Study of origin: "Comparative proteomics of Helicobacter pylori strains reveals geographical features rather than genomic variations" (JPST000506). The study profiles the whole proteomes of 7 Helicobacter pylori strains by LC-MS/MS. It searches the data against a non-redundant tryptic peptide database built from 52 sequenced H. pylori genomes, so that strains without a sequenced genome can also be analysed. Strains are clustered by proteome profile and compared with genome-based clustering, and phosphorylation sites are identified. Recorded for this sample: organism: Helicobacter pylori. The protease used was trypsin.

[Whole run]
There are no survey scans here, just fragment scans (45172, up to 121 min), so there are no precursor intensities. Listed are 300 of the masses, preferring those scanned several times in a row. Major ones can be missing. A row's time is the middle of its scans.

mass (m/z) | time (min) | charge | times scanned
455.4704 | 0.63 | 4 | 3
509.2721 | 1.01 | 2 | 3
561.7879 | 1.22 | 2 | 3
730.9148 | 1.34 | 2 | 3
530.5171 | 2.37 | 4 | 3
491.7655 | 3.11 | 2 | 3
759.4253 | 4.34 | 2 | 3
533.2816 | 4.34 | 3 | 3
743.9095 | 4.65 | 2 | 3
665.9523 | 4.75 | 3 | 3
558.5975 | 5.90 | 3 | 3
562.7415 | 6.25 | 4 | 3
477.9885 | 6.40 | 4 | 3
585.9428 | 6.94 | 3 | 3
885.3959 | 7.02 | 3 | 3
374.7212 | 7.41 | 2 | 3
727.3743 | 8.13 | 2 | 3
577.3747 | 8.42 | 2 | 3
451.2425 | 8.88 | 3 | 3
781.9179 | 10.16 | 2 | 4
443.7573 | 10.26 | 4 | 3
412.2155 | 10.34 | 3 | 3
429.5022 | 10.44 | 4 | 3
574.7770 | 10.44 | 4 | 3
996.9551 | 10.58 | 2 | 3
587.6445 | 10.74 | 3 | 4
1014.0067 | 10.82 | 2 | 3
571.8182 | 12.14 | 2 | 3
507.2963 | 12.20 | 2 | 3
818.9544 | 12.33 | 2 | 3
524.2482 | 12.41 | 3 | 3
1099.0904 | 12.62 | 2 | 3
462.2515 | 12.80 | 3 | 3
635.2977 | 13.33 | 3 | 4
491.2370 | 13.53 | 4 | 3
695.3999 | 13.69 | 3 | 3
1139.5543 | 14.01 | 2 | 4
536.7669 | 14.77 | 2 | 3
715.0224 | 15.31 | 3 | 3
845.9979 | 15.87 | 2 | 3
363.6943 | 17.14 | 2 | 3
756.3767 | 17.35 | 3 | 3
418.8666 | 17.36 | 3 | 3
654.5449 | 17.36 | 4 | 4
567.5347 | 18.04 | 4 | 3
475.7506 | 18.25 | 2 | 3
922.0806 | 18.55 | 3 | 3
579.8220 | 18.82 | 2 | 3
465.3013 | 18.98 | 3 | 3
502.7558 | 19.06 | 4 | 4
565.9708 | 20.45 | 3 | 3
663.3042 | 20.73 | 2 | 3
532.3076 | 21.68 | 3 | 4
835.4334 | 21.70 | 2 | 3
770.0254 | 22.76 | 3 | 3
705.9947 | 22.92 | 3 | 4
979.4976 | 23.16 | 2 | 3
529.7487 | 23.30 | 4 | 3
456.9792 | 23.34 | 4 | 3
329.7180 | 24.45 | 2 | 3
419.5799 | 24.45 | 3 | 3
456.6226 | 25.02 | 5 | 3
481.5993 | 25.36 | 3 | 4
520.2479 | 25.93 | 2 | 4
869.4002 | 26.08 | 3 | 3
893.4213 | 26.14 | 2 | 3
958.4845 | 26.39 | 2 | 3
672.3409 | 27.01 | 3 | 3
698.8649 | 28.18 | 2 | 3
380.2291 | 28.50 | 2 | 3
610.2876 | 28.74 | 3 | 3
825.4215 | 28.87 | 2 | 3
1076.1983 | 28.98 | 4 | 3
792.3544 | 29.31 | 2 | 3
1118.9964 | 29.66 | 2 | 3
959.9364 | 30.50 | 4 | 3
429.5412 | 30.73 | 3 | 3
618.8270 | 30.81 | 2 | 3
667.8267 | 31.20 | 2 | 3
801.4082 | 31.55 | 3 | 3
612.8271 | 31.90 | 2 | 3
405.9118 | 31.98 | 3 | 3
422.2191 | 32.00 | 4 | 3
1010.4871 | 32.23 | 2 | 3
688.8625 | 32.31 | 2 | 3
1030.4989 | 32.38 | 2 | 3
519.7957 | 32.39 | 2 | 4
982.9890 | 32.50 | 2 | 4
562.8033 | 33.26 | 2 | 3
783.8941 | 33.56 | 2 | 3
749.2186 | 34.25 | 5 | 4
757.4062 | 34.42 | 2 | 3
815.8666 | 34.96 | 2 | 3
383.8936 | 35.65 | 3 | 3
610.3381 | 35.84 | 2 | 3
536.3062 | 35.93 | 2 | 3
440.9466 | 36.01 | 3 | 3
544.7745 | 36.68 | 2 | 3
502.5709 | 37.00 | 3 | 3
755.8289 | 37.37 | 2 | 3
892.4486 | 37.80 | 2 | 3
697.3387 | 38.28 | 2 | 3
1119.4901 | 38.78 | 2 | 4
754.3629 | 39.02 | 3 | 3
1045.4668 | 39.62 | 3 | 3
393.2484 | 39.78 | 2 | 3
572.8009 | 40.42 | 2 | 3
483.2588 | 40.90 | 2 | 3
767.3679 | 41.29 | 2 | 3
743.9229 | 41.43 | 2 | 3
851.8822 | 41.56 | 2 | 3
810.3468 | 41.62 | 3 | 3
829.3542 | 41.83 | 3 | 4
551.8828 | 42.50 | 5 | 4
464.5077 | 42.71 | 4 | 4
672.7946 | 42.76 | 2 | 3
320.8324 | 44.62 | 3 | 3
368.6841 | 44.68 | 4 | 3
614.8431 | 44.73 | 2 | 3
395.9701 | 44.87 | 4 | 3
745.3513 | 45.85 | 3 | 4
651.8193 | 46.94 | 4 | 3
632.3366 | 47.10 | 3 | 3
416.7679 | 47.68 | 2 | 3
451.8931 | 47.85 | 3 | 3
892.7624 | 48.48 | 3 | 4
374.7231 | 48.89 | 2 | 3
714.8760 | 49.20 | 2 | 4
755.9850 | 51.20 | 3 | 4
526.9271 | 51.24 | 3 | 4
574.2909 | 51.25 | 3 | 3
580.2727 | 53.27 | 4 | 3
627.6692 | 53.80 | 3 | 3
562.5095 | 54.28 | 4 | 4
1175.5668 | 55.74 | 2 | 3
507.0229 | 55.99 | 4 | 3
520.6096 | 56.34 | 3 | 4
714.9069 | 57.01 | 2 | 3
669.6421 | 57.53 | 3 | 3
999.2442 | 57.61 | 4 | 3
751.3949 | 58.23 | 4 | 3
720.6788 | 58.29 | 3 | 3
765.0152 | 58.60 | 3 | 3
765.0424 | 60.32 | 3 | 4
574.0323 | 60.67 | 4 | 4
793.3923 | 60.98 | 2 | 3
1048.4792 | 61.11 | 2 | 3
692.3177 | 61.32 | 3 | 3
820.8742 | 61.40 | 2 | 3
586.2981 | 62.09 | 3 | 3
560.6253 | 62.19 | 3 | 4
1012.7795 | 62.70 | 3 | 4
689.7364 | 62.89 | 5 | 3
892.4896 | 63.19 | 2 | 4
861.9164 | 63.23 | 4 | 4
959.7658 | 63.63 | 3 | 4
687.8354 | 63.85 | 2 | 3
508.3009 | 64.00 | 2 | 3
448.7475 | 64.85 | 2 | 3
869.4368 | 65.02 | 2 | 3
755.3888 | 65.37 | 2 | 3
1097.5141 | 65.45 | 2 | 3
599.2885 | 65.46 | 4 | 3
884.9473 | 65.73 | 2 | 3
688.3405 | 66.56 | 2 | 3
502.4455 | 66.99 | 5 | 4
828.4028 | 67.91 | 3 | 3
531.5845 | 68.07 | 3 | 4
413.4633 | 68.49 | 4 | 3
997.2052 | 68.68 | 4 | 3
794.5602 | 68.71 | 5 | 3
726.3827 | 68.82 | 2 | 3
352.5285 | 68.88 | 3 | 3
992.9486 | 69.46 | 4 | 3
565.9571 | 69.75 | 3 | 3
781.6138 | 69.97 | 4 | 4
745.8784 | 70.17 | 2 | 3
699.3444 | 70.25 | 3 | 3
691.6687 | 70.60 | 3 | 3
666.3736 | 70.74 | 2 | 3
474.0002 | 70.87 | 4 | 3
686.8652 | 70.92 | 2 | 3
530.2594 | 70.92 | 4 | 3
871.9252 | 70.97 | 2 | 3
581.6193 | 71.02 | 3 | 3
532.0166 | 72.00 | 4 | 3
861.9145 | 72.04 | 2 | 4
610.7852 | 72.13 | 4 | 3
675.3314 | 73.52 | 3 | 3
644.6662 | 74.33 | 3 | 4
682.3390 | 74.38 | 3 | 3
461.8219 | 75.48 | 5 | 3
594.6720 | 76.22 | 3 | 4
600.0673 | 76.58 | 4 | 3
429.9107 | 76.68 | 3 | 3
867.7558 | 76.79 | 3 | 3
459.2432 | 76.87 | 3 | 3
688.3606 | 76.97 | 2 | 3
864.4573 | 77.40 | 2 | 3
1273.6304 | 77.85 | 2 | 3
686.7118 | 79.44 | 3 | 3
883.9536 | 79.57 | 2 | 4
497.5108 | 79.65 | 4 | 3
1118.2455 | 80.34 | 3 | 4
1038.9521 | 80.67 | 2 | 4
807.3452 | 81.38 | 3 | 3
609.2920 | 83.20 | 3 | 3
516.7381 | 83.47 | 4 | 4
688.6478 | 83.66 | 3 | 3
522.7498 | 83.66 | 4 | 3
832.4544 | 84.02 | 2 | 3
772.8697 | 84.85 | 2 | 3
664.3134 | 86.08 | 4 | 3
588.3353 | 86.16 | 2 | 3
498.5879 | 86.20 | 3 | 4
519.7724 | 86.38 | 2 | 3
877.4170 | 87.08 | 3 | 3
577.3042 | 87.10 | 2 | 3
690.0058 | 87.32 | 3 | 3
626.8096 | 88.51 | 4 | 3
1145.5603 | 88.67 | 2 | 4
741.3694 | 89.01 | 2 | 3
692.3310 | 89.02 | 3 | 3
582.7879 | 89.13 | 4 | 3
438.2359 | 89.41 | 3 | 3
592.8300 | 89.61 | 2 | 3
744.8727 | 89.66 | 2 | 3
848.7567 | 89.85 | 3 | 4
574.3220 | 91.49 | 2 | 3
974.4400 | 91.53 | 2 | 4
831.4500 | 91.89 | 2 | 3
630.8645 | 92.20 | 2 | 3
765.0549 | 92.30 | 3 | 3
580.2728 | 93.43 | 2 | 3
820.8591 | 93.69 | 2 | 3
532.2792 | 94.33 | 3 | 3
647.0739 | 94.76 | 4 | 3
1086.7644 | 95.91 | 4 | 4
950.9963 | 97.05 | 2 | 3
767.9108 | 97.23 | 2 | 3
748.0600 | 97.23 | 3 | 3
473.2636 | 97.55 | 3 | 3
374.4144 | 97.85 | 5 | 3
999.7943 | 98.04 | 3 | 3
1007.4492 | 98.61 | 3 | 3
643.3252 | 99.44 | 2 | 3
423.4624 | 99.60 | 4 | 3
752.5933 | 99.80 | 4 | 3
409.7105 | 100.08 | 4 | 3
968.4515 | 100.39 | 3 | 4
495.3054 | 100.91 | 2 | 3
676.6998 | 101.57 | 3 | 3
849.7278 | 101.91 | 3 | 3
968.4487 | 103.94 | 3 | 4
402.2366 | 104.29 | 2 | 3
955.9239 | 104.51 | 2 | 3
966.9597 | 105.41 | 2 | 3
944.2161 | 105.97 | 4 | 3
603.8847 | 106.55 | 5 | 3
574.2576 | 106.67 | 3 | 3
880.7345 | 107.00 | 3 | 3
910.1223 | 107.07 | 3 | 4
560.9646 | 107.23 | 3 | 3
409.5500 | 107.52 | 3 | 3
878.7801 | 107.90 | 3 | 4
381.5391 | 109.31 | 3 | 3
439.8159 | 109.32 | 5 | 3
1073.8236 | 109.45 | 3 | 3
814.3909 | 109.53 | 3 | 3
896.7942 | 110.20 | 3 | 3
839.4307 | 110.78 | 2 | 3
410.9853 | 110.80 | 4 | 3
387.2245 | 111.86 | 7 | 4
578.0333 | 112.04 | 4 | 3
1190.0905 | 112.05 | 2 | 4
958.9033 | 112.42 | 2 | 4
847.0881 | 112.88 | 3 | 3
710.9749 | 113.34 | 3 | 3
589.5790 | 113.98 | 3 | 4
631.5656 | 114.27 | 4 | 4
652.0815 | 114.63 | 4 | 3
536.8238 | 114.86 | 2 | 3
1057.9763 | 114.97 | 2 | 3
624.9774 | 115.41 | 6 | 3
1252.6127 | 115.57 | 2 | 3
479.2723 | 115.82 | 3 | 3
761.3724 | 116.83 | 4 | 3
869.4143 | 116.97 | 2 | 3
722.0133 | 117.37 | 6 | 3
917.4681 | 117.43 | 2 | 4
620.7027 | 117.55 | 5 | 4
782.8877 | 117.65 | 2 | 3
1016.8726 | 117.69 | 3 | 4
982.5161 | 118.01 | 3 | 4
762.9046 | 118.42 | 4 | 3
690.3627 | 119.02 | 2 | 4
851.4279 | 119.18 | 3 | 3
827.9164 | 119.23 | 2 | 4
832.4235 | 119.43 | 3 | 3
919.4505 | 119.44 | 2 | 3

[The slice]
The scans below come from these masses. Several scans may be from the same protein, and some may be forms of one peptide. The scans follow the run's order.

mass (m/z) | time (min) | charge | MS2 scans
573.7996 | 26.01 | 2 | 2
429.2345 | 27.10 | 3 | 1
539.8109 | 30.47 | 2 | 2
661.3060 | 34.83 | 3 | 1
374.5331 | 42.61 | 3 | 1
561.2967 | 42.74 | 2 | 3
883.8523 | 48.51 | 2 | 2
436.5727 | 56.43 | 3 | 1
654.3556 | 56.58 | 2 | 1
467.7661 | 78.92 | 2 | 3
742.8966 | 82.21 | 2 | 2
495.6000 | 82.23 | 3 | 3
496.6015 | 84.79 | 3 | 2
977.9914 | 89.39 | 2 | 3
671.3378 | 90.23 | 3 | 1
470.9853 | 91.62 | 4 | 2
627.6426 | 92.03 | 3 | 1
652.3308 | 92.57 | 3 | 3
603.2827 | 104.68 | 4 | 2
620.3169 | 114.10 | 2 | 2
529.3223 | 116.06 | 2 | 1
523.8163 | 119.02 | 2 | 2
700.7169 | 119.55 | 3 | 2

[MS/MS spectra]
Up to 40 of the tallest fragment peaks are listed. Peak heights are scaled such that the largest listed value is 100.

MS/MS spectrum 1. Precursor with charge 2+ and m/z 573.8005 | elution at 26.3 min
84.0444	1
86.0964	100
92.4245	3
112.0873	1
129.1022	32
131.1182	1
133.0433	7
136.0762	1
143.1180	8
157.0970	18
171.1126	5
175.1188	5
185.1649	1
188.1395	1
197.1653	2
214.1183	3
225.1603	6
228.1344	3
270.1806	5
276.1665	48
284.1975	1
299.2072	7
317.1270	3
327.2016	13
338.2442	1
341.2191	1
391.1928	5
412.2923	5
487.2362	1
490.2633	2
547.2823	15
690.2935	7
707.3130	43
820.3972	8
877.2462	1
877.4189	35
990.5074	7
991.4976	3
Ions assigned: y(1) 175.12; y(2) 276.17; y(3) 391.19; y(4) 490.26; y(5) 547.28; y(6) 707.31; y(7) 820.40; y(8) 877.42; y(9) 990.51; b(2) 157.10; b(3) 270.18; b(4) 327.20; y(6)-17 690.29; a(2) 129.10; a(4) 299.21; int LG-28 143.12; int LG 171.11; int LGI 284.20; int C(cam)GV 317.13; imm L/I 86.10; imm R-17 112.09; imm C(cam) 133.04
ID: GVLGIC(cam)GVDTR
Conf.: confident, 99%
From: Carbamoyl phosphate synthase small chain (carA, A0AAE7DVV5)

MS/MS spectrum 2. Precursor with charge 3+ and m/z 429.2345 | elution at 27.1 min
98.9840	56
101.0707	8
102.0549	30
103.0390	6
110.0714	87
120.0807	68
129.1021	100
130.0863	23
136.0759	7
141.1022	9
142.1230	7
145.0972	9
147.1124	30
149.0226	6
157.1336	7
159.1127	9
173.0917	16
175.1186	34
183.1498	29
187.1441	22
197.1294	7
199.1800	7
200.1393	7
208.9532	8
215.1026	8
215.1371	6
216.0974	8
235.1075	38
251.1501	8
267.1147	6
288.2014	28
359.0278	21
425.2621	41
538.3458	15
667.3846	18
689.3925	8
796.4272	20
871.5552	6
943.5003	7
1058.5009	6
Ions assigned: y(1) 175.12; y(2) 288.20; y(3) 425.26; y(4) 538.35; y(5) 667.38; y(6) 796.43; y(7) 943.50; imm E 102.05; imm H 110.07; imm F 120.08
ID: KVDFEELHLR
Conf.: confident, 99%
From: Permease (B0X41_01155, A0A083YFT0)

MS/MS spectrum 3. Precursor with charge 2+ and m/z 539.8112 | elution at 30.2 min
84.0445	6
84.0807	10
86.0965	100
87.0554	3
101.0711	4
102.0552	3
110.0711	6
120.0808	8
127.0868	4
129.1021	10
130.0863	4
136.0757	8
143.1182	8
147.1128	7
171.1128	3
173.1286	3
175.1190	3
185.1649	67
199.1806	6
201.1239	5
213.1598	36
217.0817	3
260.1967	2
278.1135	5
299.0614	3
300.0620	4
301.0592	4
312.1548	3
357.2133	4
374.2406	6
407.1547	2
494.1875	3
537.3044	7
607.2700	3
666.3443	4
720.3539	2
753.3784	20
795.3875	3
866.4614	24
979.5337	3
Ions assigned: y(1) 147.11; y(2) 260.20; y(3) 374.24; y(4) 537.30; y(5) 666.34; y(6) 753.38; y(7) 866.46; b(2) 213.16; y(1)-18 129.10; y(1)-17 130.09; y(3)-17 357.21; a(2) 185.16; int LS-28 173.13; int LS 201.12; int SE 217.08; int YN 278.11; int EYN 407.15; int SEYN 494.19; imm E-18 84.04; imm K-17 84.08; imm L/I 86.10; imm N 87.06; imm E 102.06; imm Y 136.08
ID: VLLSEYNIK
Conf.: confident, 99%
From: Flavin-dependent thymidylate synthase (thyX, A0AAD1DFK1)

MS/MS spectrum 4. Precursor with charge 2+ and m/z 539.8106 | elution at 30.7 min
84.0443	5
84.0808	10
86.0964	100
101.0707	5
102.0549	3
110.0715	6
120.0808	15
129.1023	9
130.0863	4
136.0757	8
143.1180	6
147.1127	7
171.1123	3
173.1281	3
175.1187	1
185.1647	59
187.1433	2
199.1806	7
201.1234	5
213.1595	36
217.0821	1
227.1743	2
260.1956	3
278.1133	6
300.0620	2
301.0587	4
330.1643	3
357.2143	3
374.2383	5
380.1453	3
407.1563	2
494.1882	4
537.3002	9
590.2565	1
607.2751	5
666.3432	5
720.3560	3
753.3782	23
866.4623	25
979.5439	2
The same precursor as scan 3. The peaks in common include scan 3's b(2), y(1), y(2), y(3), y(4), y(5), y(6) and y(7).
Ions assigned: y(1) 147.11; y(2) 260.20; y(3) 374.24; y(4) 537.30; y(5) 666.34; y(6) 753.38; y(7) 866.46; y(8) 979.54; b(2) 213.16; y(1)-18 129.10; y(1)-17 130.09; y(3)-17 357.21; a(2) 185.16; int LS-28 173.13; int LL-28 199.18; int LS 201.12; int SE 217.08; int LL 227.17; int YN 278.11; int LSE 330.16; int SEY 380.15; int EYN 407.16; int SEYN 494.19; imm E-18 84.04; imm K-17 84.08; imm L/I 86.10; imm E 102.05; imm Y 136.08
ID: VLLSEYNIK
Conf.: confident, 99%
From: Flavin-dependent thymidylate synthase (thyX, A0AAD1DFK1)

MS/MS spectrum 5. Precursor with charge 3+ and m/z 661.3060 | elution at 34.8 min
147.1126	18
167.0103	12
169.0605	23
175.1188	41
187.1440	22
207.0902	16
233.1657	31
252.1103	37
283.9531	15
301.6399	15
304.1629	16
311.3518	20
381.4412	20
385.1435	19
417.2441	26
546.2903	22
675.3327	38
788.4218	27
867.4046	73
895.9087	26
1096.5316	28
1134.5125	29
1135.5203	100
Ions assigned: no assignments
ID: unknown

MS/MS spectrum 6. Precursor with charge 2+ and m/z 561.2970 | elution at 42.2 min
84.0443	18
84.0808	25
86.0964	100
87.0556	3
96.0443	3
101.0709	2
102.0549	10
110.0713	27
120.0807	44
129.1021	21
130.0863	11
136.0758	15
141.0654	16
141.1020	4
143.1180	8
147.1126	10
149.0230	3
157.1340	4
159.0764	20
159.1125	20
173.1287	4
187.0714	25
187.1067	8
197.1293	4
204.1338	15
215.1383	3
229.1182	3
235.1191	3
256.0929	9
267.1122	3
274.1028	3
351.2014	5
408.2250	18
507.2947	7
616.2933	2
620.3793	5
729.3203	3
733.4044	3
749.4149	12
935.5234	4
Ions assigned: y(1) 147.11; y(2) 204.13; y(3) 351.20; y(4) 408.23; y(5) 507.29; y(6) 620.38; y(7) 749.41; y(9) 935.52; b(2) 187.07; b(3) 274.10; y(1)-18 129.10; y(1)-17 130.09; y(2)-17 187.11; b(3)-18 256.09; a(2) 159.08; int VE 229.12; imm E-18 84.04; imm K-17 84.08; imm L/I 86.10; imm E 102.05; imm F 120.08
ID: GESVELVGFGK
Conf.: confident, 99%
From: DNA-binding protein HU (hup, Q9ZL08)

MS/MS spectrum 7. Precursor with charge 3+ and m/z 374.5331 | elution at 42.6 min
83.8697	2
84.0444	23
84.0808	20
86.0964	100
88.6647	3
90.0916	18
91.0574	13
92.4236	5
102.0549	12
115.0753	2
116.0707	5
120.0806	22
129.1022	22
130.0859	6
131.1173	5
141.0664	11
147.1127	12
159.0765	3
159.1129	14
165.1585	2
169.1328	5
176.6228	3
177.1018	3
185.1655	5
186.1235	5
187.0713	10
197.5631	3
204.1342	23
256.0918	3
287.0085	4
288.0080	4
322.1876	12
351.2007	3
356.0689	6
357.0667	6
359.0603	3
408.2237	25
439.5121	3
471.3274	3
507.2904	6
Same neutral mass as scan 6, in a different charge state and at about the same time. Recurring here: that scan's b(2), y(1), y(2), y(3), y(4) and y(5).
Ions assigned: y(1) 147.11; y(2) 204.13; y(3) 351.20; y(4) 408.22; y(5) 507.29; b(2) 187.07; y(1)-18 129.10; y(1)-17 130.09; y(2)-18 186.12; b(3)-18 256.09; a(2) 159.08; imm E-18 84.04; imm K-17 84.08; imm L/I 86.10; imm E 102.05; imm F 120.08
ID: GESVELVGFGK
Conf.: confident, 99%
From: DNA-binding protein HU (hup, Q9ZL08)

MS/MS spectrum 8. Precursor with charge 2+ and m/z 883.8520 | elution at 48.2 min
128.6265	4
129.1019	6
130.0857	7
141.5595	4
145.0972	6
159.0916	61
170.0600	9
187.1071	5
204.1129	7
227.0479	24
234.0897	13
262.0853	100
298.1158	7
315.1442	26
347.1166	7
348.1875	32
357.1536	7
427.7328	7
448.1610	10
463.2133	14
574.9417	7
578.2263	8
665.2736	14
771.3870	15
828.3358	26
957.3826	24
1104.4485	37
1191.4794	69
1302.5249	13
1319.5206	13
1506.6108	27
Ions assigned: y(4) 348.19; y(5) 463.21; y(7) 665.27; y(8) 828.34; y(9) 957.38; y(10) 1104.45; y(11) 1191.48; b(2) 262.09; b(3) 448.16; y(1)-18 129.10; y(1)-17 130.09; a(2) 234.09; int WQ 315.14; int C(cam)W 347.12; imm W 159.09
ID: TC(cam)WQSFEYSDDGGSK
Conf.: confident, 99%
From: Flavin-dependent thymidylate synthase (thyX, A0AAD1DFK1)

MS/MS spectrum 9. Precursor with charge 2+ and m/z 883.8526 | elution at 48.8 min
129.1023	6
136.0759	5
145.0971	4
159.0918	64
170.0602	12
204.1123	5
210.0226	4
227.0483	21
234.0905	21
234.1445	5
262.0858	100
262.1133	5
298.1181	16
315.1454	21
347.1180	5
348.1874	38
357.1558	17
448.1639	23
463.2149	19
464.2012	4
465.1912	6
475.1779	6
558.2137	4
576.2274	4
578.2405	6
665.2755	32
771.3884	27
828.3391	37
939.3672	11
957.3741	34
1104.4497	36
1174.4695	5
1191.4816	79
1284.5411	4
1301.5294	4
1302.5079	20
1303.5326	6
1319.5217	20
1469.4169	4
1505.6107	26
The same precursor as scan 8. Recurring here: that scan's b(3), y(4), y(5), y(7), y(8), y(9), y(10) and y(11).
Ions assigned: y(2) 234.14; y(4) 348.19; y(5) 463.21; y(6) 578.24; y(7) 665.28; y(8) 828.34; y(9) 957.37; y(10) 1104.45; y(11) 1191.48; y(12) 1319.52; y(13) 1505.61; b(2) 262.09; b(3) 448.16; b(4) 576.23; b(7) 939.37; y(1)-18 129.10; y(11)-17 1174.47; y(12)-18 1301.53; y(12)-17 1302.51; b(4)-18 558.21; a(2) 234.09; int WQ 315.15; int C(cam)W 347.12; int C(cam)WQ 475.18; imm Y 136.08; imm W 159.09
ID: TC(cam)WQSFEYSDDGGSK
Conf.: confident, 99%
From: Flavin-dependent thymidylate synthase (thyX, A0AAD1DFK1)

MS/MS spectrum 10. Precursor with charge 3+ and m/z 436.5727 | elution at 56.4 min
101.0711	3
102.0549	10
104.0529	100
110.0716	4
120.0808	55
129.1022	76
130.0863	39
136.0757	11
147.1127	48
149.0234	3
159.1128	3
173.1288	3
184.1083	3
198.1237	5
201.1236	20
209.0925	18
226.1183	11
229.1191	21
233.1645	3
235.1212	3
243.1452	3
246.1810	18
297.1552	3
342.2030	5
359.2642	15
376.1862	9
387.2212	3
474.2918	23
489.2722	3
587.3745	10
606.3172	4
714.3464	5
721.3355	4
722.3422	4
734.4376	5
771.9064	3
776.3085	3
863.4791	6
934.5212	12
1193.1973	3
Ions assigned: y(1) 147.11; y(2) 246.18; y(3) 359.26; y(4) 474.29; y(5) 587.37; y(6) 734.44; y(7) 863.48; y(8) 934.52; b(6) 721.34; y(1)-18 129.10; y(1)-17 130.09; int ID-28 201.12; int ID 229.12; int NK 243.15; int IDL 342.20; int FID 376.19; int FIDL 489.27; imm E 102.05; imm M 104.05; imm F 120.08
ID: MNKAEFIDLVK
Conf.: confident, 99%
From: DNA-binding protein HU (hup, Q9ZL08)

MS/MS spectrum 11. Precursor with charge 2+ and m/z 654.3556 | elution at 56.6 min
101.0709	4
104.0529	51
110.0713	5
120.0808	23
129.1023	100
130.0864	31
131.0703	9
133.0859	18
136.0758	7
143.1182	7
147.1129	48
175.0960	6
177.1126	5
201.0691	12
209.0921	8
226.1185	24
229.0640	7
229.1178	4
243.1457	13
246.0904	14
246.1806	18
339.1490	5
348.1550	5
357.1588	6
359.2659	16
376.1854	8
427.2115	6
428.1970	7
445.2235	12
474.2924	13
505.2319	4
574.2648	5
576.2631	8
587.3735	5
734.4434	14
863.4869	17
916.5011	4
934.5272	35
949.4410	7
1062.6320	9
The same neutral mass as scan 10, in a different charge state and at about the same time. Recurring here: that scan's y(1), y(2), y(3), y(4), y(5), y(6), y(7) and y(8).
Ions assigned: y(1) 147.11; y(2) 246.18; y(3) 359.27; y(4) 474.29; y(5) 587.37; y(6) 734.44; y(7) 863.49; y(8) 934.53; y(9) 1062.63; b(2) 246.09; b(4) 445.22; b(5) 574.26; b(8) 949.44; y(1)-18 129.10; y(1)-17 130.09; b(2)-17 229.06; b(3)-17 357.16; b(4)-18 427.21; b(4)-17 428.20; int ID 229.12; int NK 243.15; int AEF 348.16; int FID 376.19; int EFID 505.23; imm M 104.05; imm F 120.08
ID: MNKAEFIDLVK
Conf.: confident, 99%
From: DNA-binding protein HU (hup, Q9ZL08)

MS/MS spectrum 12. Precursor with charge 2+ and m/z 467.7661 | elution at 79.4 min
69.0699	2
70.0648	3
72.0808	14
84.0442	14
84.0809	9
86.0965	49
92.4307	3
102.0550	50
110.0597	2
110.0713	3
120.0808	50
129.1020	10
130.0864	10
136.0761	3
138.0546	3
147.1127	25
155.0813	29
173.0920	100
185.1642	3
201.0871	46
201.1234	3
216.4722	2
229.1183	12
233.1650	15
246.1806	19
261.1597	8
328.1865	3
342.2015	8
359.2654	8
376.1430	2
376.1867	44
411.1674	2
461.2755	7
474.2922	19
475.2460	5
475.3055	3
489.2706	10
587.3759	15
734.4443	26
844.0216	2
Compared with scan 10, this peptide measures about 373.18 Da lighter. Recurring here: scan 10's y(1), y(2), y(3), y(4), y(5) and y(6).
Ions assigned: y(1) 147.11; y(2) 246.18; y(3) 359.27; y(4) 474.29; y(5) 587.38; y(6) 734.44; b(2) 201.09; y(1)-18 129.10; y(1)-17 130.09; a(2) 173.09; int ID-28 201.12; int ID 229.12; int FI-28 233.17; int FI 261.16; int DLV 328.19; int IDL 342.20; int FID 376.19; int FIDL 489.27; imm V 72.08; imm E-18 84.04; imm K-17 84.08; imm L/I 86.10; imm E 102.06; imm F 120.08
ID: AEFIDLVK
Conf.: confident, 99%
From: DNA-binding protein HU (hup, Q9ZL08)

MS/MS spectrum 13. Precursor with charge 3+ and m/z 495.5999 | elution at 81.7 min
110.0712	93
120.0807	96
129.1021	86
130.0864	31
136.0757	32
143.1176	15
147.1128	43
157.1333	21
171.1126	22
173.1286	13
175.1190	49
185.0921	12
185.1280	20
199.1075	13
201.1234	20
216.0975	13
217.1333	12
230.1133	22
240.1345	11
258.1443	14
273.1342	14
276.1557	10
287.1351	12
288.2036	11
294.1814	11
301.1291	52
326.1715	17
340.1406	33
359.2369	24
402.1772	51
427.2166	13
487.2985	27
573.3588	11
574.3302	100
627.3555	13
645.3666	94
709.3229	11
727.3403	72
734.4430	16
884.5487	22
Ions assigned: y(1) 175.12; y(2) 288.20; y(3) 359.24; y(4) 487.30; y(5) 574.33; y(6) 645.37; b(2) 301.13; b(3) 402.18; b(6) 727.34; y(6)-18 627.36; b(6)-18 709.32; a(2) 273.13; int IA-28 157.13; int TP-28 171.11; int IA 185.13; int TP 199.11; int SQ 216.10; int ASQ 287.14; int PLD 326.17; int TPLD 427.22; imm H 110.07; imm Y 136.08
ID: HYTPLDIASQAIR
Conf.: confident, 99%
From: Flavin-dependent thymidylate synthase (thyX, A0AAD1DFK1)

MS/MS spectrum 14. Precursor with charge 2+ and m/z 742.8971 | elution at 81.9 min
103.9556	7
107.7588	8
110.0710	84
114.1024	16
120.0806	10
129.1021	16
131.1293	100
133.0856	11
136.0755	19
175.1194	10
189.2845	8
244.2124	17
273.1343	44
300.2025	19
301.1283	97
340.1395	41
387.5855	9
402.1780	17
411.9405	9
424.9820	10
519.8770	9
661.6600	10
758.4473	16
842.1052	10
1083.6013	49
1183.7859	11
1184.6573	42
The same neutral mass as scan 13, at another charge and at about the same time. Shared peaks include that scan's b(2), b(3) and y(1).
Ions assigned: y(1) 175.12; y(7) 758.45; y(10) 1083.60; y(11) 1184.66; b(2) 301.13; b(3) 402.18; a(2) 273.13; imm H 110.07; imm Y 136.08
ID: HYTPLDIASQAIR
Conf.: fairly confident, 90%
From: Flavin-dependent thymidylate synthase (thyX, A0AAD1DFK1)

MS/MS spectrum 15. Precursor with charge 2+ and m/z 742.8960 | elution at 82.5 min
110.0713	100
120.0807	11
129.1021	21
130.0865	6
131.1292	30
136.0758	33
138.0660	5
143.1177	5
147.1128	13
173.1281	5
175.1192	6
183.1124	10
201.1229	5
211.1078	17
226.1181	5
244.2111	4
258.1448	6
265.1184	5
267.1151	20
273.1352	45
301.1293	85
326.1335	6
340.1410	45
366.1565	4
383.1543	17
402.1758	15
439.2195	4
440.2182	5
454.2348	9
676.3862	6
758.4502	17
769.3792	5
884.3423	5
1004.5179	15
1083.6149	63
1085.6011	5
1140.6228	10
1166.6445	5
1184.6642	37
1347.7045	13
Same neutral mass as scan 13, at another charge. Shared peaks include that scan's b(2), b(3) and y(1).
Ions assigned: y(1) 175.12; y(7) 758.45; y(10) 1083.61; y(11) 1184.66; b(2) 301.13; b(3) 402.18; y(11)-18 1166.64; a(2) 273.14; int YT 265.12; imm H 110.07; imm Y 136.08
ID: HYTPLDIASQAIR
Conf.: fairly confident, 90%
From: Flavin-dependent thymidylate synthase (thyX, A0AAD1DFK1)

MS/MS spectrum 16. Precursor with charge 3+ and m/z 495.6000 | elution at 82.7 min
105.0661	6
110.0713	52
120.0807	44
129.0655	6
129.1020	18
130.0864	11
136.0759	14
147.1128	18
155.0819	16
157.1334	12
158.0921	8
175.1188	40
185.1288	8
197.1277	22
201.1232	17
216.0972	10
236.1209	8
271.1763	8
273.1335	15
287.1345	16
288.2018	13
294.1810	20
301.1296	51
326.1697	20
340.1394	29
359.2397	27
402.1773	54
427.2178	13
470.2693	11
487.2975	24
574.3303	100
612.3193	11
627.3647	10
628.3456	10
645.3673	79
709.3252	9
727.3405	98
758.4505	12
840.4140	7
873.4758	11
Same precursor as scan 13. The peaks in common include that scan's b(3), b(6), y(1), y(2), y(3), y(4), y(5) and y(6).
Ions assigned: y(1) 175.12; y(2) 288.20; y(3) 359.24; y(4) 487.30; y(5) 574.33; y(6) 645.37; y(7) 758.45; y(8) 873.48; b(2) 301.13; b(3) 402.18; b(5) 612.32; b(6) 727.34; y(1)-17 158.09; y(2)-17 271.18; y(4)-17 470.27; y(6)-17 628.35; b(6)-18 709.33; a(2) 273.13; int IA-28 157.13; int IA 185.13; int SQ 216.10; int ASQ 287.13; int PLD 326.17; int TPLD 427.22; imm H 110.07; imm Y 136.08
ID: HYTPLDIASQAIR
Conf.: confident, 99%
From: Flavin-dependent thymidylate synthase (thyX, A0AAD1DFK1)

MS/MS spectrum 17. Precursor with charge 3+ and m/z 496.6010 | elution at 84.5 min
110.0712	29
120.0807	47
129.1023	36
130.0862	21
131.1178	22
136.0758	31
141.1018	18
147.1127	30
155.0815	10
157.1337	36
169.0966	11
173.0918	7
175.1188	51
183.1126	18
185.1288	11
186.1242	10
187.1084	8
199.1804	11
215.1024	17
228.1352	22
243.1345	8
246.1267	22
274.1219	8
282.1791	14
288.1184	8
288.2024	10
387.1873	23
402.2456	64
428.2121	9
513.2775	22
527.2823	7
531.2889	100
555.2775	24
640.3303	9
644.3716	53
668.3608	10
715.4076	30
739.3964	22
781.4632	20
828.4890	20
Ions assigned: y(1) 175.12; y(2) 288.20; y(3) 402.25; y(4) 531.29; y(5) 644.37; y(6) 715.41; y(7) 828.49; y(4)-18 513.28; a(2) 186.12; int ALEN 428.21
ID: VNEMSVLALENLR
Conf.: confident, 99%
From: a variant or close relative of Flavin-dependent thymidylate synthase (thyX, A0AAD1DFK1)

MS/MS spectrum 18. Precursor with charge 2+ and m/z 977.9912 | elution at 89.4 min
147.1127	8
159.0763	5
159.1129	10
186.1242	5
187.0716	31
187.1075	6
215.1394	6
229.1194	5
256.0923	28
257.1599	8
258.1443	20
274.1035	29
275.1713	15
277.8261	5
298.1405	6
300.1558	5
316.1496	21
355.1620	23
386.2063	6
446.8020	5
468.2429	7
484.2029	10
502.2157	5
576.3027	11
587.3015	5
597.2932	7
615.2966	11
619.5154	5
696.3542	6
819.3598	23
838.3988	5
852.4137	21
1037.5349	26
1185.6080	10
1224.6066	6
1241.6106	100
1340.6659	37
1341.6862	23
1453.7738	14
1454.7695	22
Relative to scan 6, this peptide measures about 833.39 Da heavier. Recurring here: that scan's b(2), b(3) and y(1). Shifted by that mass: scan 6's y(2) to 1037.53 (y(9) here), y(4) to 1241.61 (y(11) here), y(5) to 1340.67 (y(12) here), y(6) to 1453.77 (y(13) here).
Ions assigned: y(1) 147.11; y(2) 275.17; y(5) 576.30; y(7) 852.41; y(9) 1037.53; y(11) 1241.61; y(12) 1340.67; y(13) 1453.77; b(2) 187.07; b(3) 274.10; b(5) 502.22; b(6) 615.30; y(2)-18 257.16; y(2)-17 258.14; y(3)-18 386.21; y(11)-17 1224.61; b(3)-18 256.09; b(4)-18 355.16; b(5)-18 484.20; b(6)-18 597.29; b(7)-18 696.35; a(2) 159.08; a(6) 587.30; int SV-28 159.11; int GK 186.12; int SV 187.11; int VE 229.12; int ESV-18 298.14; int ESV 316.15; y(13)+i 1454.77
ID: GESVELVGFGKFETAEQK
Conf.: confident, 99%
From: DNA-binding protein HU (hup, Q9ZL08)

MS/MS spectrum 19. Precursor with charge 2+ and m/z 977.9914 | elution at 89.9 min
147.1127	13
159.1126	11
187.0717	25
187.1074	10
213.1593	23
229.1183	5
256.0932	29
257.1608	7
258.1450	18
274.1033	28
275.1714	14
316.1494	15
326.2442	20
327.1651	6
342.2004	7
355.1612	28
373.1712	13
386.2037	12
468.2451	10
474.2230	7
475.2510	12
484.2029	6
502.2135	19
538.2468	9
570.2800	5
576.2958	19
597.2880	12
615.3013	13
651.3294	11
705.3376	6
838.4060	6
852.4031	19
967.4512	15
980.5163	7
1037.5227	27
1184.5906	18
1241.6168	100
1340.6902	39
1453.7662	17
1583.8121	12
The same precursor as scan 18. Recurring here: scan 18's y(1), y(2), y(5), y(7), y(9), y(11), y(12) and y(13).
Ions assigned: y(1) 147.11; y(2) 275.17; y(4) 475.25; y(5) 576.30; y(6) 705.34; y(7) 852.40; y(8) 980.52; y(9) 1037.52; y(10) 1184.59; y(11) 1241.62; y(12) 1340.69; y(13) 1453.77; b(2) 187.07; b(3) 274.10; b(4) 373.17; b(5) 502.21; b(6) 615.30; y(2)-18 257.16; y(2)-17 258.15; y(3)-18 386.20; b(3)-18 256.09; b(4)-18 355.16; b(5)-18 484.20; b(6)-18 597.29; int SV-28 159.11; int SV 187.11; int LV 213.16; int VE 229.12; int ESV 316.15; int VEL 342.20
ID: GESVELVGFGKFETAEQK
Conf.: confident, 99%
From: DNA-binding protein HU (hup, Q9ZL08)

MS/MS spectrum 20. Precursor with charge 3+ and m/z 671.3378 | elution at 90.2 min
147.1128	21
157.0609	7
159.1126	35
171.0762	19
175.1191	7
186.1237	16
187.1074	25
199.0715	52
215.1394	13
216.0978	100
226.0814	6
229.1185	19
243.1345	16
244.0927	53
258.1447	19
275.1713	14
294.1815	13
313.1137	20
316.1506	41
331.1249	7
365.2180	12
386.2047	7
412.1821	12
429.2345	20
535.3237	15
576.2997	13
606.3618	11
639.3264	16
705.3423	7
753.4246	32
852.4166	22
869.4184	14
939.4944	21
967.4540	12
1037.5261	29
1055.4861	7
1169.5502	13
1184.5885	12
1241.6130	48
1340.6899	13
Relative to scan 19, the neutral mass is about 57.02 Da heavier. Recurring here: scan 19's y(2), y(5), y(6), y(7), y(9), y(10), y(11) and y(12). Shifted by that mass: that scan's b(2) to 244.09, b(3) to 331.12.
Ions assigned: y(1) 147.11; y(2) 275.17; y(5) 576.30; y(6) 705.34; y(7) 852.42; y(9) 1037.53; y(10) 1184.59; y(11) 1241.61; y(12) 1340.69; b(2) 244.09; b(3) 331.12; b(16)^2 869.42; y(2)-17 258.14; y(3)-18 386.20; b(2)-18 226.08; b(3)-18 313.11; b(4)-18 412.18; a(2) 216.10; int SV-28 159.11; int GK 186.12; int SV 187.11; int EL-28 215.14; int VE 229.12; int EL 243.13; int ESV 316.15; int SVEL 429.23
ID: (cam)-GESVELVGFGKFETAEQK
Conf.: leaning, 65%
Also possible: GE(cam)SVELVGFGKFETAEQK (doubtful, 10%); something unlisted (doubtful, 25%)
Positional isomers that this scan does not fully resolve.
From: DNA-binding protein HU (hup, Q9ZL08), if the peptide is right

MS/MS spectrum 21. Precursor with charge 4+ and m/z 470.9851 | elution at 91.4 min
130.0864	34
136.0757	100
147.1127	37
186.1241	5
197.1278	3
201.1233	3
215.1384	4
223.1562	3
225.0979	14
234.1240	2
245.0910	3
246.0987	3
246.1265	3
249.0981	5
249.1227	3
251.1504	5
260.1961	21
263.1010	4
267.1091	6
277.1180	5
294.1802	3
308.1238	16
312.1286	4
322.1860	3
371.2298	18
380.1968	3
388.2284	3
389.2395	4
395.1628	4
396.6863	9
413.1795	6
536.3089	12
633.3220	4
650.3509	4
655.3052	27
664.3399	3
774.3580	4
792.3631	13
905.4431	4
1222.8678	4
Ions assigned: y(1) 147.11; y(2) 260.20; y(3) 389.24; y(4) 536.31; y(5) 650.35; b(2) 225.10; b(3) 312.13; b(4) 413.18; b(6) 655.31; b(7) 792.36; b(7)^2 396.69; b(8) 905.44; y(1)-17 130.09; y(3)-18 371.23; y(5)-17 633.32; b(4)-18 395.16; b(7)-18 774.36; int TL-18 197.13; int TL 215.14; int HL-28 223.16; int EH-18 249.10; int FE-28 249.12; int HL 251.15; int EH 267.11; int FE 277.12; imm Y 136.08
ID: HSSTLEHLYYNFEIK
Conf.: confident, 99%
From: Flavin-dependent thymidylate synthase (thyX, A0AAD1DFK1)

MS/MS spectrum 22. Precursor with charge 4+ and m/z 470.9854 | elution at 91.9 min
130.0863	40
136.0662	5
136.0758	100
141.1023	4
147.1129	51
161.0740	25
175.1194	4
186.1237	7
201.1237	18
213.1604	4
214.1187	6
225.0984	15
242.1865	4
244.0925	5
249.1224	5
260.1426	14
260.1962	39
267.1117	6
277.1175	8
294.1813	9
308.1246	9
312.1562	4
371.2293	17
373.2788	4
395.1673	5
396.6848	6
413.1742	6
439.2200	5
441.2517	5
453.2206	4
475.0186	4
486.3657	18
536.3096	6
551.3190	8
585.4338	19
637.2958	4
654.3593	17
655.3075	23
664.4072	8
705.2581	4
Same precursor as scan 21. Recurring here: scan 21's b(2), b(4), b(6), b(7)^2, y(1), y(2) and y(4).
Ions assigned: y(1) 147.11; y(2) 260.20; y(4) 536.31; b(2) 225.10; b(4) 413.17; b(6) 655.31; b(7)^2 396.68; b(8)^2 453.22; y(1)-17 130.09; y(2)-18 242.19; y(3)-18 371.23; y(4)-17^2 260.14; b(4)-18 395.17; b(6)-18 637.30; int FE-28 249.12; int FE 277.12; imm Y 136.08
ID: HSSTLEHLYYNFEIK
Conf.: confident, 99%
From: Flavin-dependent thymidylate synthase (thyX, A0AAD1DFK1)

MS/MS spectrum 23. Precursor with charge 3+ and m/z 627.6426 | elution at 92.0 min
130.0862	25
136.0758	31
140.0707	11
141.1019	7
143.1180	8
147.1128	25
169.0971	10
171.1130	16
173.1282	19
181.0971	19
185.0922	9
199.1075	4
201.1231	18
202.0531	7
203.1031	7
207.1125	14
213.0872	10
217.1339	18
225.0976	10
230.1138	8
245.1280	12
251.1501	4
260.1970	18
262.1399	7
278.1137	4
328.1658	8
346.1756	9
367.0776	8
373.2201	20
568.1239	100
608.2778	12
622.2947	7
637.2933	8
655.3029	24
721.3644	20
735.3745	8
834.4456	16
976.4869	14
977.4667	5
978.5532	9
Same neutral mass as scan 21, in a different charge state. Recurring here: that scan's b(2), b(6), y(1) and y(2).
Ions assigned: y(1) 147.11; y(2) 260.20; y(7) 976.49; b(2) 225.10; b(6) 655.30; y(1)-17 130.09; b(6)-18 637.29; imm Y 136.08
ID: HSSTLEHLYYNFEIK
Conf.: fairly confident, 90%
From: Flavin-dependent thymidylate synthase (thyX, A0AAD1DFK1)

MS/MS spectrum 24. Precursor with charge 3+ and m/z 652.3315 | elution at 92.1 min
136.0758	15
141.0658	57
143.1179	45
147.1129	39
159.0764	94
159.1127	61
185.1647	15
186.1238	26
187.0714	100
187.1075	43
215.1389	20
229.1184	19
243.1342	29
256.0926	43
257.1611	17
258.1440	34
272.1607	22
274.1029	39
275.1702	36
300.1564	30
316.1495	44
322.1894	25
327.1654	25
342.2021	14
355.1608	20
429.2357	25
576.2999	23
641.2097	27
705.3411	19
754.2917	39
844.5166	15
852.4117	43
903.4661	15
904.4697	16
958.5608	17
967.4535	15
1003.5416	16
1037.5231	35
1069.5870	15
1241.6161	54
Same neutral mass as scan 19, at another charge, but 2 min later. The peaks in common include scan 19's b(3), y(1), y(2), y(5), y(6), y(7), y(9) and y(11).
Ions assigned: y(1) 147.11; y(2) 275.17; y(5) 576.30; y(6) 705.34; y(7) 852.41; y(9) 1037.52; y(11) 1241.62; b(2) 187.07; b(3) 274.10; y(2)-18 257.16; y(2)-17 258.14; b(3)-18 256.09; b(4)-18 355.16; a(2) 159.08; int SV-28 159.11; int GK 186.12; int SV 187.11; int EL-28 215.14; int VE 229.12; int EL 243.13; int ESV 316.15; int VEL 342.20; int SVEL 429.24
ID: GESVELVGFGKFETAEQK
Conf.: confident, 99%
From: DNA-binding protein HU (hup, Q9ZL08)
Likely co-fragmented peptide: DC(cam)HNNLLQNGDSVILIK [z=3] - b(5) 641.21; b(6) 754.29; y(8) 844.52; y(9) 958.56

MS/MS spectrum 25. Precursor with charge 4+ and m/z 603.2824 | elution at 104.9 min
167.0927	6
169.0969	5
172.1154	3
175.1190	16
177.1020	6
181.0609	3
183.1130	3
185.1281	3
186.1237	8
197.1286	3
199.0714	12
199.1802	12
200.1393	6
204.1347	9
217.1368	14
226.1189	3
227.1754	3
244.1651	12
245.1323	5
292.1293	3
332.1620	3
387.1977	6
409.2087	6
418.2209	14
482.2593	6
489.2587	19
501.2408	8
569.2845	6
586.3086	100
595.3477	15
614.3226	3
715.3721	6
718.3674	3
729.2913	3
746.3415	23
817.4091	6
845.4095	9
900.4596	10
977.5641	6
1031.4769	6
Ions assigned: no assignments
ID: no reliable match

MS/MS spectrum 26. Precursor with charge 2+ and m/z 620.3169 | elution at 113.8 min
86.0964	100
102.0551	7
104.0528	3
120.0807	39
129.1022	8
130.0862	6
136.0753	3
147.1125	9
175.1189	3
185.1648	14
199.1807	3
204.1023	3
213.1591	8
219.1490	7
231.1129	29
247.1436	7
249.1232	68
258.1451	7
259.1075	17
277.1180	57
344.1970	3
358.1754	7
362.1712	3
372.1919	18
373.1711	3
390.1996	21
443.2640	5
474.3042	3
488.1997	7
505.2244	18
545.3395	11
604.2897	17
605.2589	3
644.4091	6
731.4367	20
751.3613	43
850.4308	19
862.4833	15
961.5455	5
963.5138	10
Ions assigned: y(1) 147.11; y(4) 505.22; y(5) 604.29; y(6) 751.36; y(8) 963.51; b(2) 277.12; b(3) 390.20; b(7) 850.43; y(1)-18 129.10; y(1)-17 130.09; y(2)-18 258.15; y(3)-17 373.17; y(4)-17 488.20; b(2)-18 259.11; b(3)-18 372.19; a(1) 102.06; a(2) 249.12; int LV-28 185.16; int LV 213.16; int VF-28 219.15; int VF 247.14; int FVD 362.17; imm L/I 86.10; imm F 120.08
ID: EFLVFVDNEK
Conf.: confident, 99%
From: Flavin-dependent thymidylate synthase (thyX, A0AAD1DFK1)

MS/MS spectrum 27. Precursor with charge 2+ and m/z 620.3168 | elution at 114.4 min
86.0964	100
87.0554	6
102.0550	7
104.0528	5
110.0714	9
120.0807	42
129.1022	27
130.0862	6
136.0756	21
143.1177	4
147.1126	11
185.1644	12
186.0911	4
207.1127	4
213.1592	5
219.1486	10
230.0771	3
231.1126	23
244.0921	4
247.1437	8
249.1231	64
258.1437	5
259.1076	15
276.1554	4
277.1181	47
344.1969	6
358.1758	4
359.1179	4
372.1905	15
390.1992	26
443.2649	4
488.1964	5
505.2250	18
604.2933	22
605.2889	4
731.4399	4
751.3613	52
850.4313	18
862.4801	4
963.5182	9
The same precursor as scan 26. The peaks in common include scan 26's b(2), b(3), b(7), y(1), y(4), y(5), y(6) and y(8).
Ions assigned: y(1) 147.11; y(2) 276.16; y(4) 505.23; y(5) 604.29; y(6) 751.36; y(8) 963.52; b(2) 277.12; b(3) 390.20; b(7) 850.43; y(1)-18 129.10; y(1)-17 130.09; y(2)-18 258.14; y(4)-17 488.20; b(2)-18 259.11; b(3)-18 372.19; a(1) 102.06; a(2) 249.12; int LV-28 185.16; int LV 213.16; int VF-28 219.15; int DN 230.08; int NE 244.09; int VF 247.14; int DNE 359.12; imm L/I 86.10; imm N 87.06; imm F 120.08
ID: EFLVFVDNEK
Conf.: confident, 99%
From: Flavin-dependent thymidylate synthase (thyX, A0AAD1DFK1)

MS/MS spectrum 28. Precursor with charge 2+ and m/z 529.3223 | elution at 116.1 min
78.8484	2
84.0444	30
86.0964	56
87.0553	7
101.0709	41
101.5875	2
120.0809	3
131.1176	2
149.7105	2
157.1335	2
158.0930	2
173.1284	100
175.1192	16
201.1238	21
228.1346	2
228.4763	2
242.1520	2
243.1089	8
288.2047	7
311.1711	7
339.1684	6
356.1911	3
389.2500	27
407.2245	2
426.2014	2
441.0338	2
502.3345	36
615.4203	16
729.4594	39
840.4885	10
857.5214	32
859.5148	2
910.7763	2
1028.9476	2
Ions assigned: y(1) 175.12; y(2) 288.20; y(3) 389.25; y(4) 502.33; y(5) 615.42; y(6) 729.46; y(7) 857.52; b(2) 201.12; y(1)-17 158.09; y(7)-17 840.49; b(3)-18 311.17; b(4)-17 426.20; a(2) 173.13; int NL 228.13; int LQ 242.15; int QN 243.11; int LQN 356.19; imm Q-17 84.04; imm L/I 86.10; imm N 87.06; imm Q 101.07
ID: SLQNLLTLR
Conf.: confident, 99%
From: Flavin-dependent thymidylate synthase (thyX, A0AAD1DFK1)

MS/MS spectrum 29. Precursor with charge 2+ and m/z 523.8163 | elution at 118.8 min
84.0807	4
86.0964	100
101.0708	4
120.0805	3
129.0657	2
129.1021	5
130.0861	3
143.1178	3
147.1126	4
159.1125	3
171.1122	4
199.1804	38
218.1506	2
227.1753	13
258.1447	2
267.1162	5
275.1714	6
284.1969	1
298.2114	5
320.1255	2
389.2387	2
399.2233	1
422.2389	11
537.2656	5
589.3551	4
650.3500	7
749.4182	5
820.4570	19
Ions assigned: y(1) 147.11; y(2) 218.15; y(3) 275.17; y(4) 422.24; y(5) 537.27; y(6) 650.35; y(7) 749.42; y(8) 820.46; b(2) 227.18; b(3) 298.21; y(1)-18 129.10; y(1)-17 130.09; y(3)-17 258.14; a(2) 199.18; int GA-28 101.07; int GA 129.07; int AV-28 143.12; int AV 171.11; int IAV 284.20; int DFG 320.13; int AVLD 399.22; imm K-17 84.08; imm L/I 86.10; imm F 120.08
ID: IIAVLDFGAK
Conf.: confident, 99%
From: Carbamoyl phosphate synthase small chain (carA, A0AAE7DVV5)

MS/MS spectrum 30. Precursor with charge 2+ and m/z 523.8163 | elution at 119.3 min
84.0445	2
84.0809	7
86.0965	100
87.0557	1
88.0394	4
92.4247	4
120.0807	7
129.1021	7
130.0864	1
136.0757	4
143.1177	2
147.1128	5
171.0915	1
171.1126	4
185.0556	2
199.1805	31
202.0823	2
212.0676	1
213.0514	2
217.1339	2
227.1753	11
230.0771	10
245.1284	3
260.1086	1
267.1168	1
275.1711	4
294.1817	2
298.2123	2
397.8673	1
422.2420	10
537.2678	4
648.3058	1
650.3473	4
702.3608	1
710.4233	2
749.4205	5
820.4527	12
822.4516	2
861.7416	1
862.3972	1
The same precursor as scan 29. The peaks in common include scan 29's b(3), y(1), y(3), y(4), y(5), y(6), y(7) and y(8).
Ions assigned: y(1) 147.11; y(3) 275.17; y(4) 422.24; y(5) 537.27; y(6) 650.35; y(7) 749.42; y(8) 820.45; b(2) 227.18; b(3) 298.21; y(1)-18 129.10; y(1)-17 130.09; a(2) 199.18; int AV-28 143.12; int AV 171.11; imm K-17 84.08; imm L/I 86.10; imm D 88.04; imm F 120.08
ID: IIAVLDFGAK
Conf.: confident, 99%
From: Carbamoyl phosphate synthase small chain (carA, A0AAE7DVV5)

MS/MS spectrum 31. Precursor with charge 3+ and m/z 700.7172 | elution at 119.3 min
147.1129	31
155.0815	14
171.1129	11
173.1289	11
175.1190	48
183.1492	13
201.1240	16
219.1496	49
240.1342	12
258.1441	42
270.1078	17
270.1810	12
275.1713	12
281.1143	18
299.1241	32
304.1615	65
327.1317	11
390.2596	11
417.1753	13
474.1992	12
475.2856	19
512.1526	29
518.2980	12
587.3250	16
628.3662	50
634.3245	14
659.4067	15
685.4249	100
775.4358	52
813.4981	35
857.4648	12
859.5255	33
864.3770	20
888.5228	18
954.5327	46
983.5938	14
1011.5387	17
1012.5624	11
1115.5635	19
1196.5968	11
Ions assigned: y(1) 147.11; y(2) 275.17; y(4) 475.29; y(6) 685.42; y(8) 857.46; y(9) 954.53; y(10) 1011.54; b(2) 258.14; b(6) 628.37; b(7) 775.44; b(8) 888.52; b(2)-18 240.13; int GP 155.08; int GI 171.11; int IS-28 173.13; int IS 201.12; int PGD 270.11; int GPGD 327.13
ID: KEISGIFLSNGPGDPLSLQK
Conf.: confident, 99%
From: a variant or close relative of Carbamoyl phosphate synthase small chain (carA, A0AAE7DVV5)

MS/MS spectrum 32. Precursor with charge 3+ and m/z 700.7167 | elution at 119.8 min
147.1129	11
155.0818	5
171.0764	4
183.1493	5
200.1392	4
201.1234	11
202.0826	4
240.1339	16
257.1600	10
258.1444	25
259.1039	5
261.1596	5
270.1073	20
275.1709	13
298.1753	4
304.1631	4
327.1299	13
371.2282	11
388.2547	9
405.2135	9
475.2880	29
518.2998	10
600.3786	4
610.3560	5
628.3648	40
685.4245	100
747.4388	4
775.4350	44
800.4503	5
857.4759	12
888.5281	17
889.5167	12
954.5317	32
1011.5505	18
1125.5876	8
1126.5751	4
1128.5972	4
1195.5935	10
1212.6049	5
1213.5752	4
The same precursor as scan 31. The peaks in common include scan 31's b(7), y(1), y(2), y(4), y(6), y(8), y(9) and y(10).
Ions assigned: y(1) 147.11; y(2) 275.17; y(3) 388.25; y(4) 475.29; y(6) 685.42; y(7) 800.45; y(8) 857.48; y(9) 954.53; y(10) 1011.55; y(11) 1125.59; b(2) 258.14; b(3) 371.23; b(6) 628.36; b(7) 775.44; y(2)-18 257.16; y(12)-17 1195.59; b(2)-18 240.13; b(6)-18 610.36; b(11)-18 1128.60; a(7) 747.44; int GP 155.08; int IS 201.12; int SN 202.08; int SNG 259.10; int IF 261.16; int PGD 270.11; int PLS 298.18; int GPGD 327.13; int SGIF 405.21
ID: KEISGIFLSNGPGDPLSLQK
Conf.: confident, 99%
From: a variant or close relative of Carbamoyl phosphate synthase small chain (carA, A0AAE7DVV5)

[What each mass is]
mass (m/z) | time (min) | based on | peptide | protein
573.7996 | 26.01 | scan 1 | GVLGIC(cam)GVDTR | carA
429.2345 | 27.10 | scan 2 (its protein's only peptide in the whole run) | KVDFEELHLR | Permease (A0A083YFT0) (rests on one peptide)
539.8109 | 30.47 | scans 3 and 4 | VLLSEYNIK | thyX
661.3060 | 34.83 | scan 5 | unassigned | -
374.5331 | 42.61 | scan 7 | GESVELVGFGK | hup
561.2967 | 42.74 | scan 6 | GESVELVGFGK | hup
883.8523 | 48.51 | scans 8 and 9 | TC(cam)WQSFEYSDDGGSK | thyX
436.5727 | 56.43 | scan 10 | MNKAEFIDLVK | hup
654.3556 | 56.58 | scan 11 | MNKAEFIDLVK | hup
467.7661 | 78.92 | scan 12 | AEFIDLVK | hup
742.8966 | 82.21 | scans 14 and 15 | HYTPLDIASQAIR | thyX
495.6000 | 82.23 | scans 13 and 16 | HYTPLDIASQAIR | thyX
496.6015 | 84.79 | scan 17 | VNEMSVLALENLR | a variant or close relative of thyX
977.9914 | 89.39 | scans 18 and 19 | GESVELVGFGKFETAEQK | hup
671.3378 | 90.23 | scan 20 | (cam)-GESVELVGFGKFETAEQK (uncertain) | hup, if the peptide is right
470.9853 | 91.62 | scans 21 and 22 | HSSTLEHLYYNFEIK | thyX
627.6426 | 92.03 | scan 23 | HSSTLEHLYYNFEIK | thyX
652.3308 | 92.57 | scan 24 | GESVELVGFGKFETAEQK | hup
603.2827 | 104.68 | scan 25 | unassigned | -
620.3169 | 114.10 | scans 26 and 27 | EFLVFVDNEK | thyX
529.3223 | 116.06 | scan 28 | SLQNLLTLR | thyX
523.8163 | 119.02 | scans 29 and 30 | IIAVLDFGAK | carA
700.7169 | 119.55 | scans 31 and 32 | KEISGIFLSNGPGDPLSLQK | a variant or close relative of carA

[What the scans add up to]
- Scans 1, 29, 30, 31 and 32: 3 peptides of Carbamoyl phosphate synthase small chain (carA, A0AAE7DVV5) or of its close relatives.
- Scans 3, 4, 8, 9, 13, 14, 15, 16, 17, 21, 22, 23, 26, 27 and 28: 7 peptides of Flavin-dependent thymidylate synthase (thyX, A0AAD1DFK1) or of its close relatives.
- Scans 6, 7, 10, 11, 12, 18, 19 and 24: 4 peptides of DNA-binding protein HU (hup, Q9ZL08). These scans cover residues 1-11 and 40-57 of its 94 residues. Scan 20 may belong here too.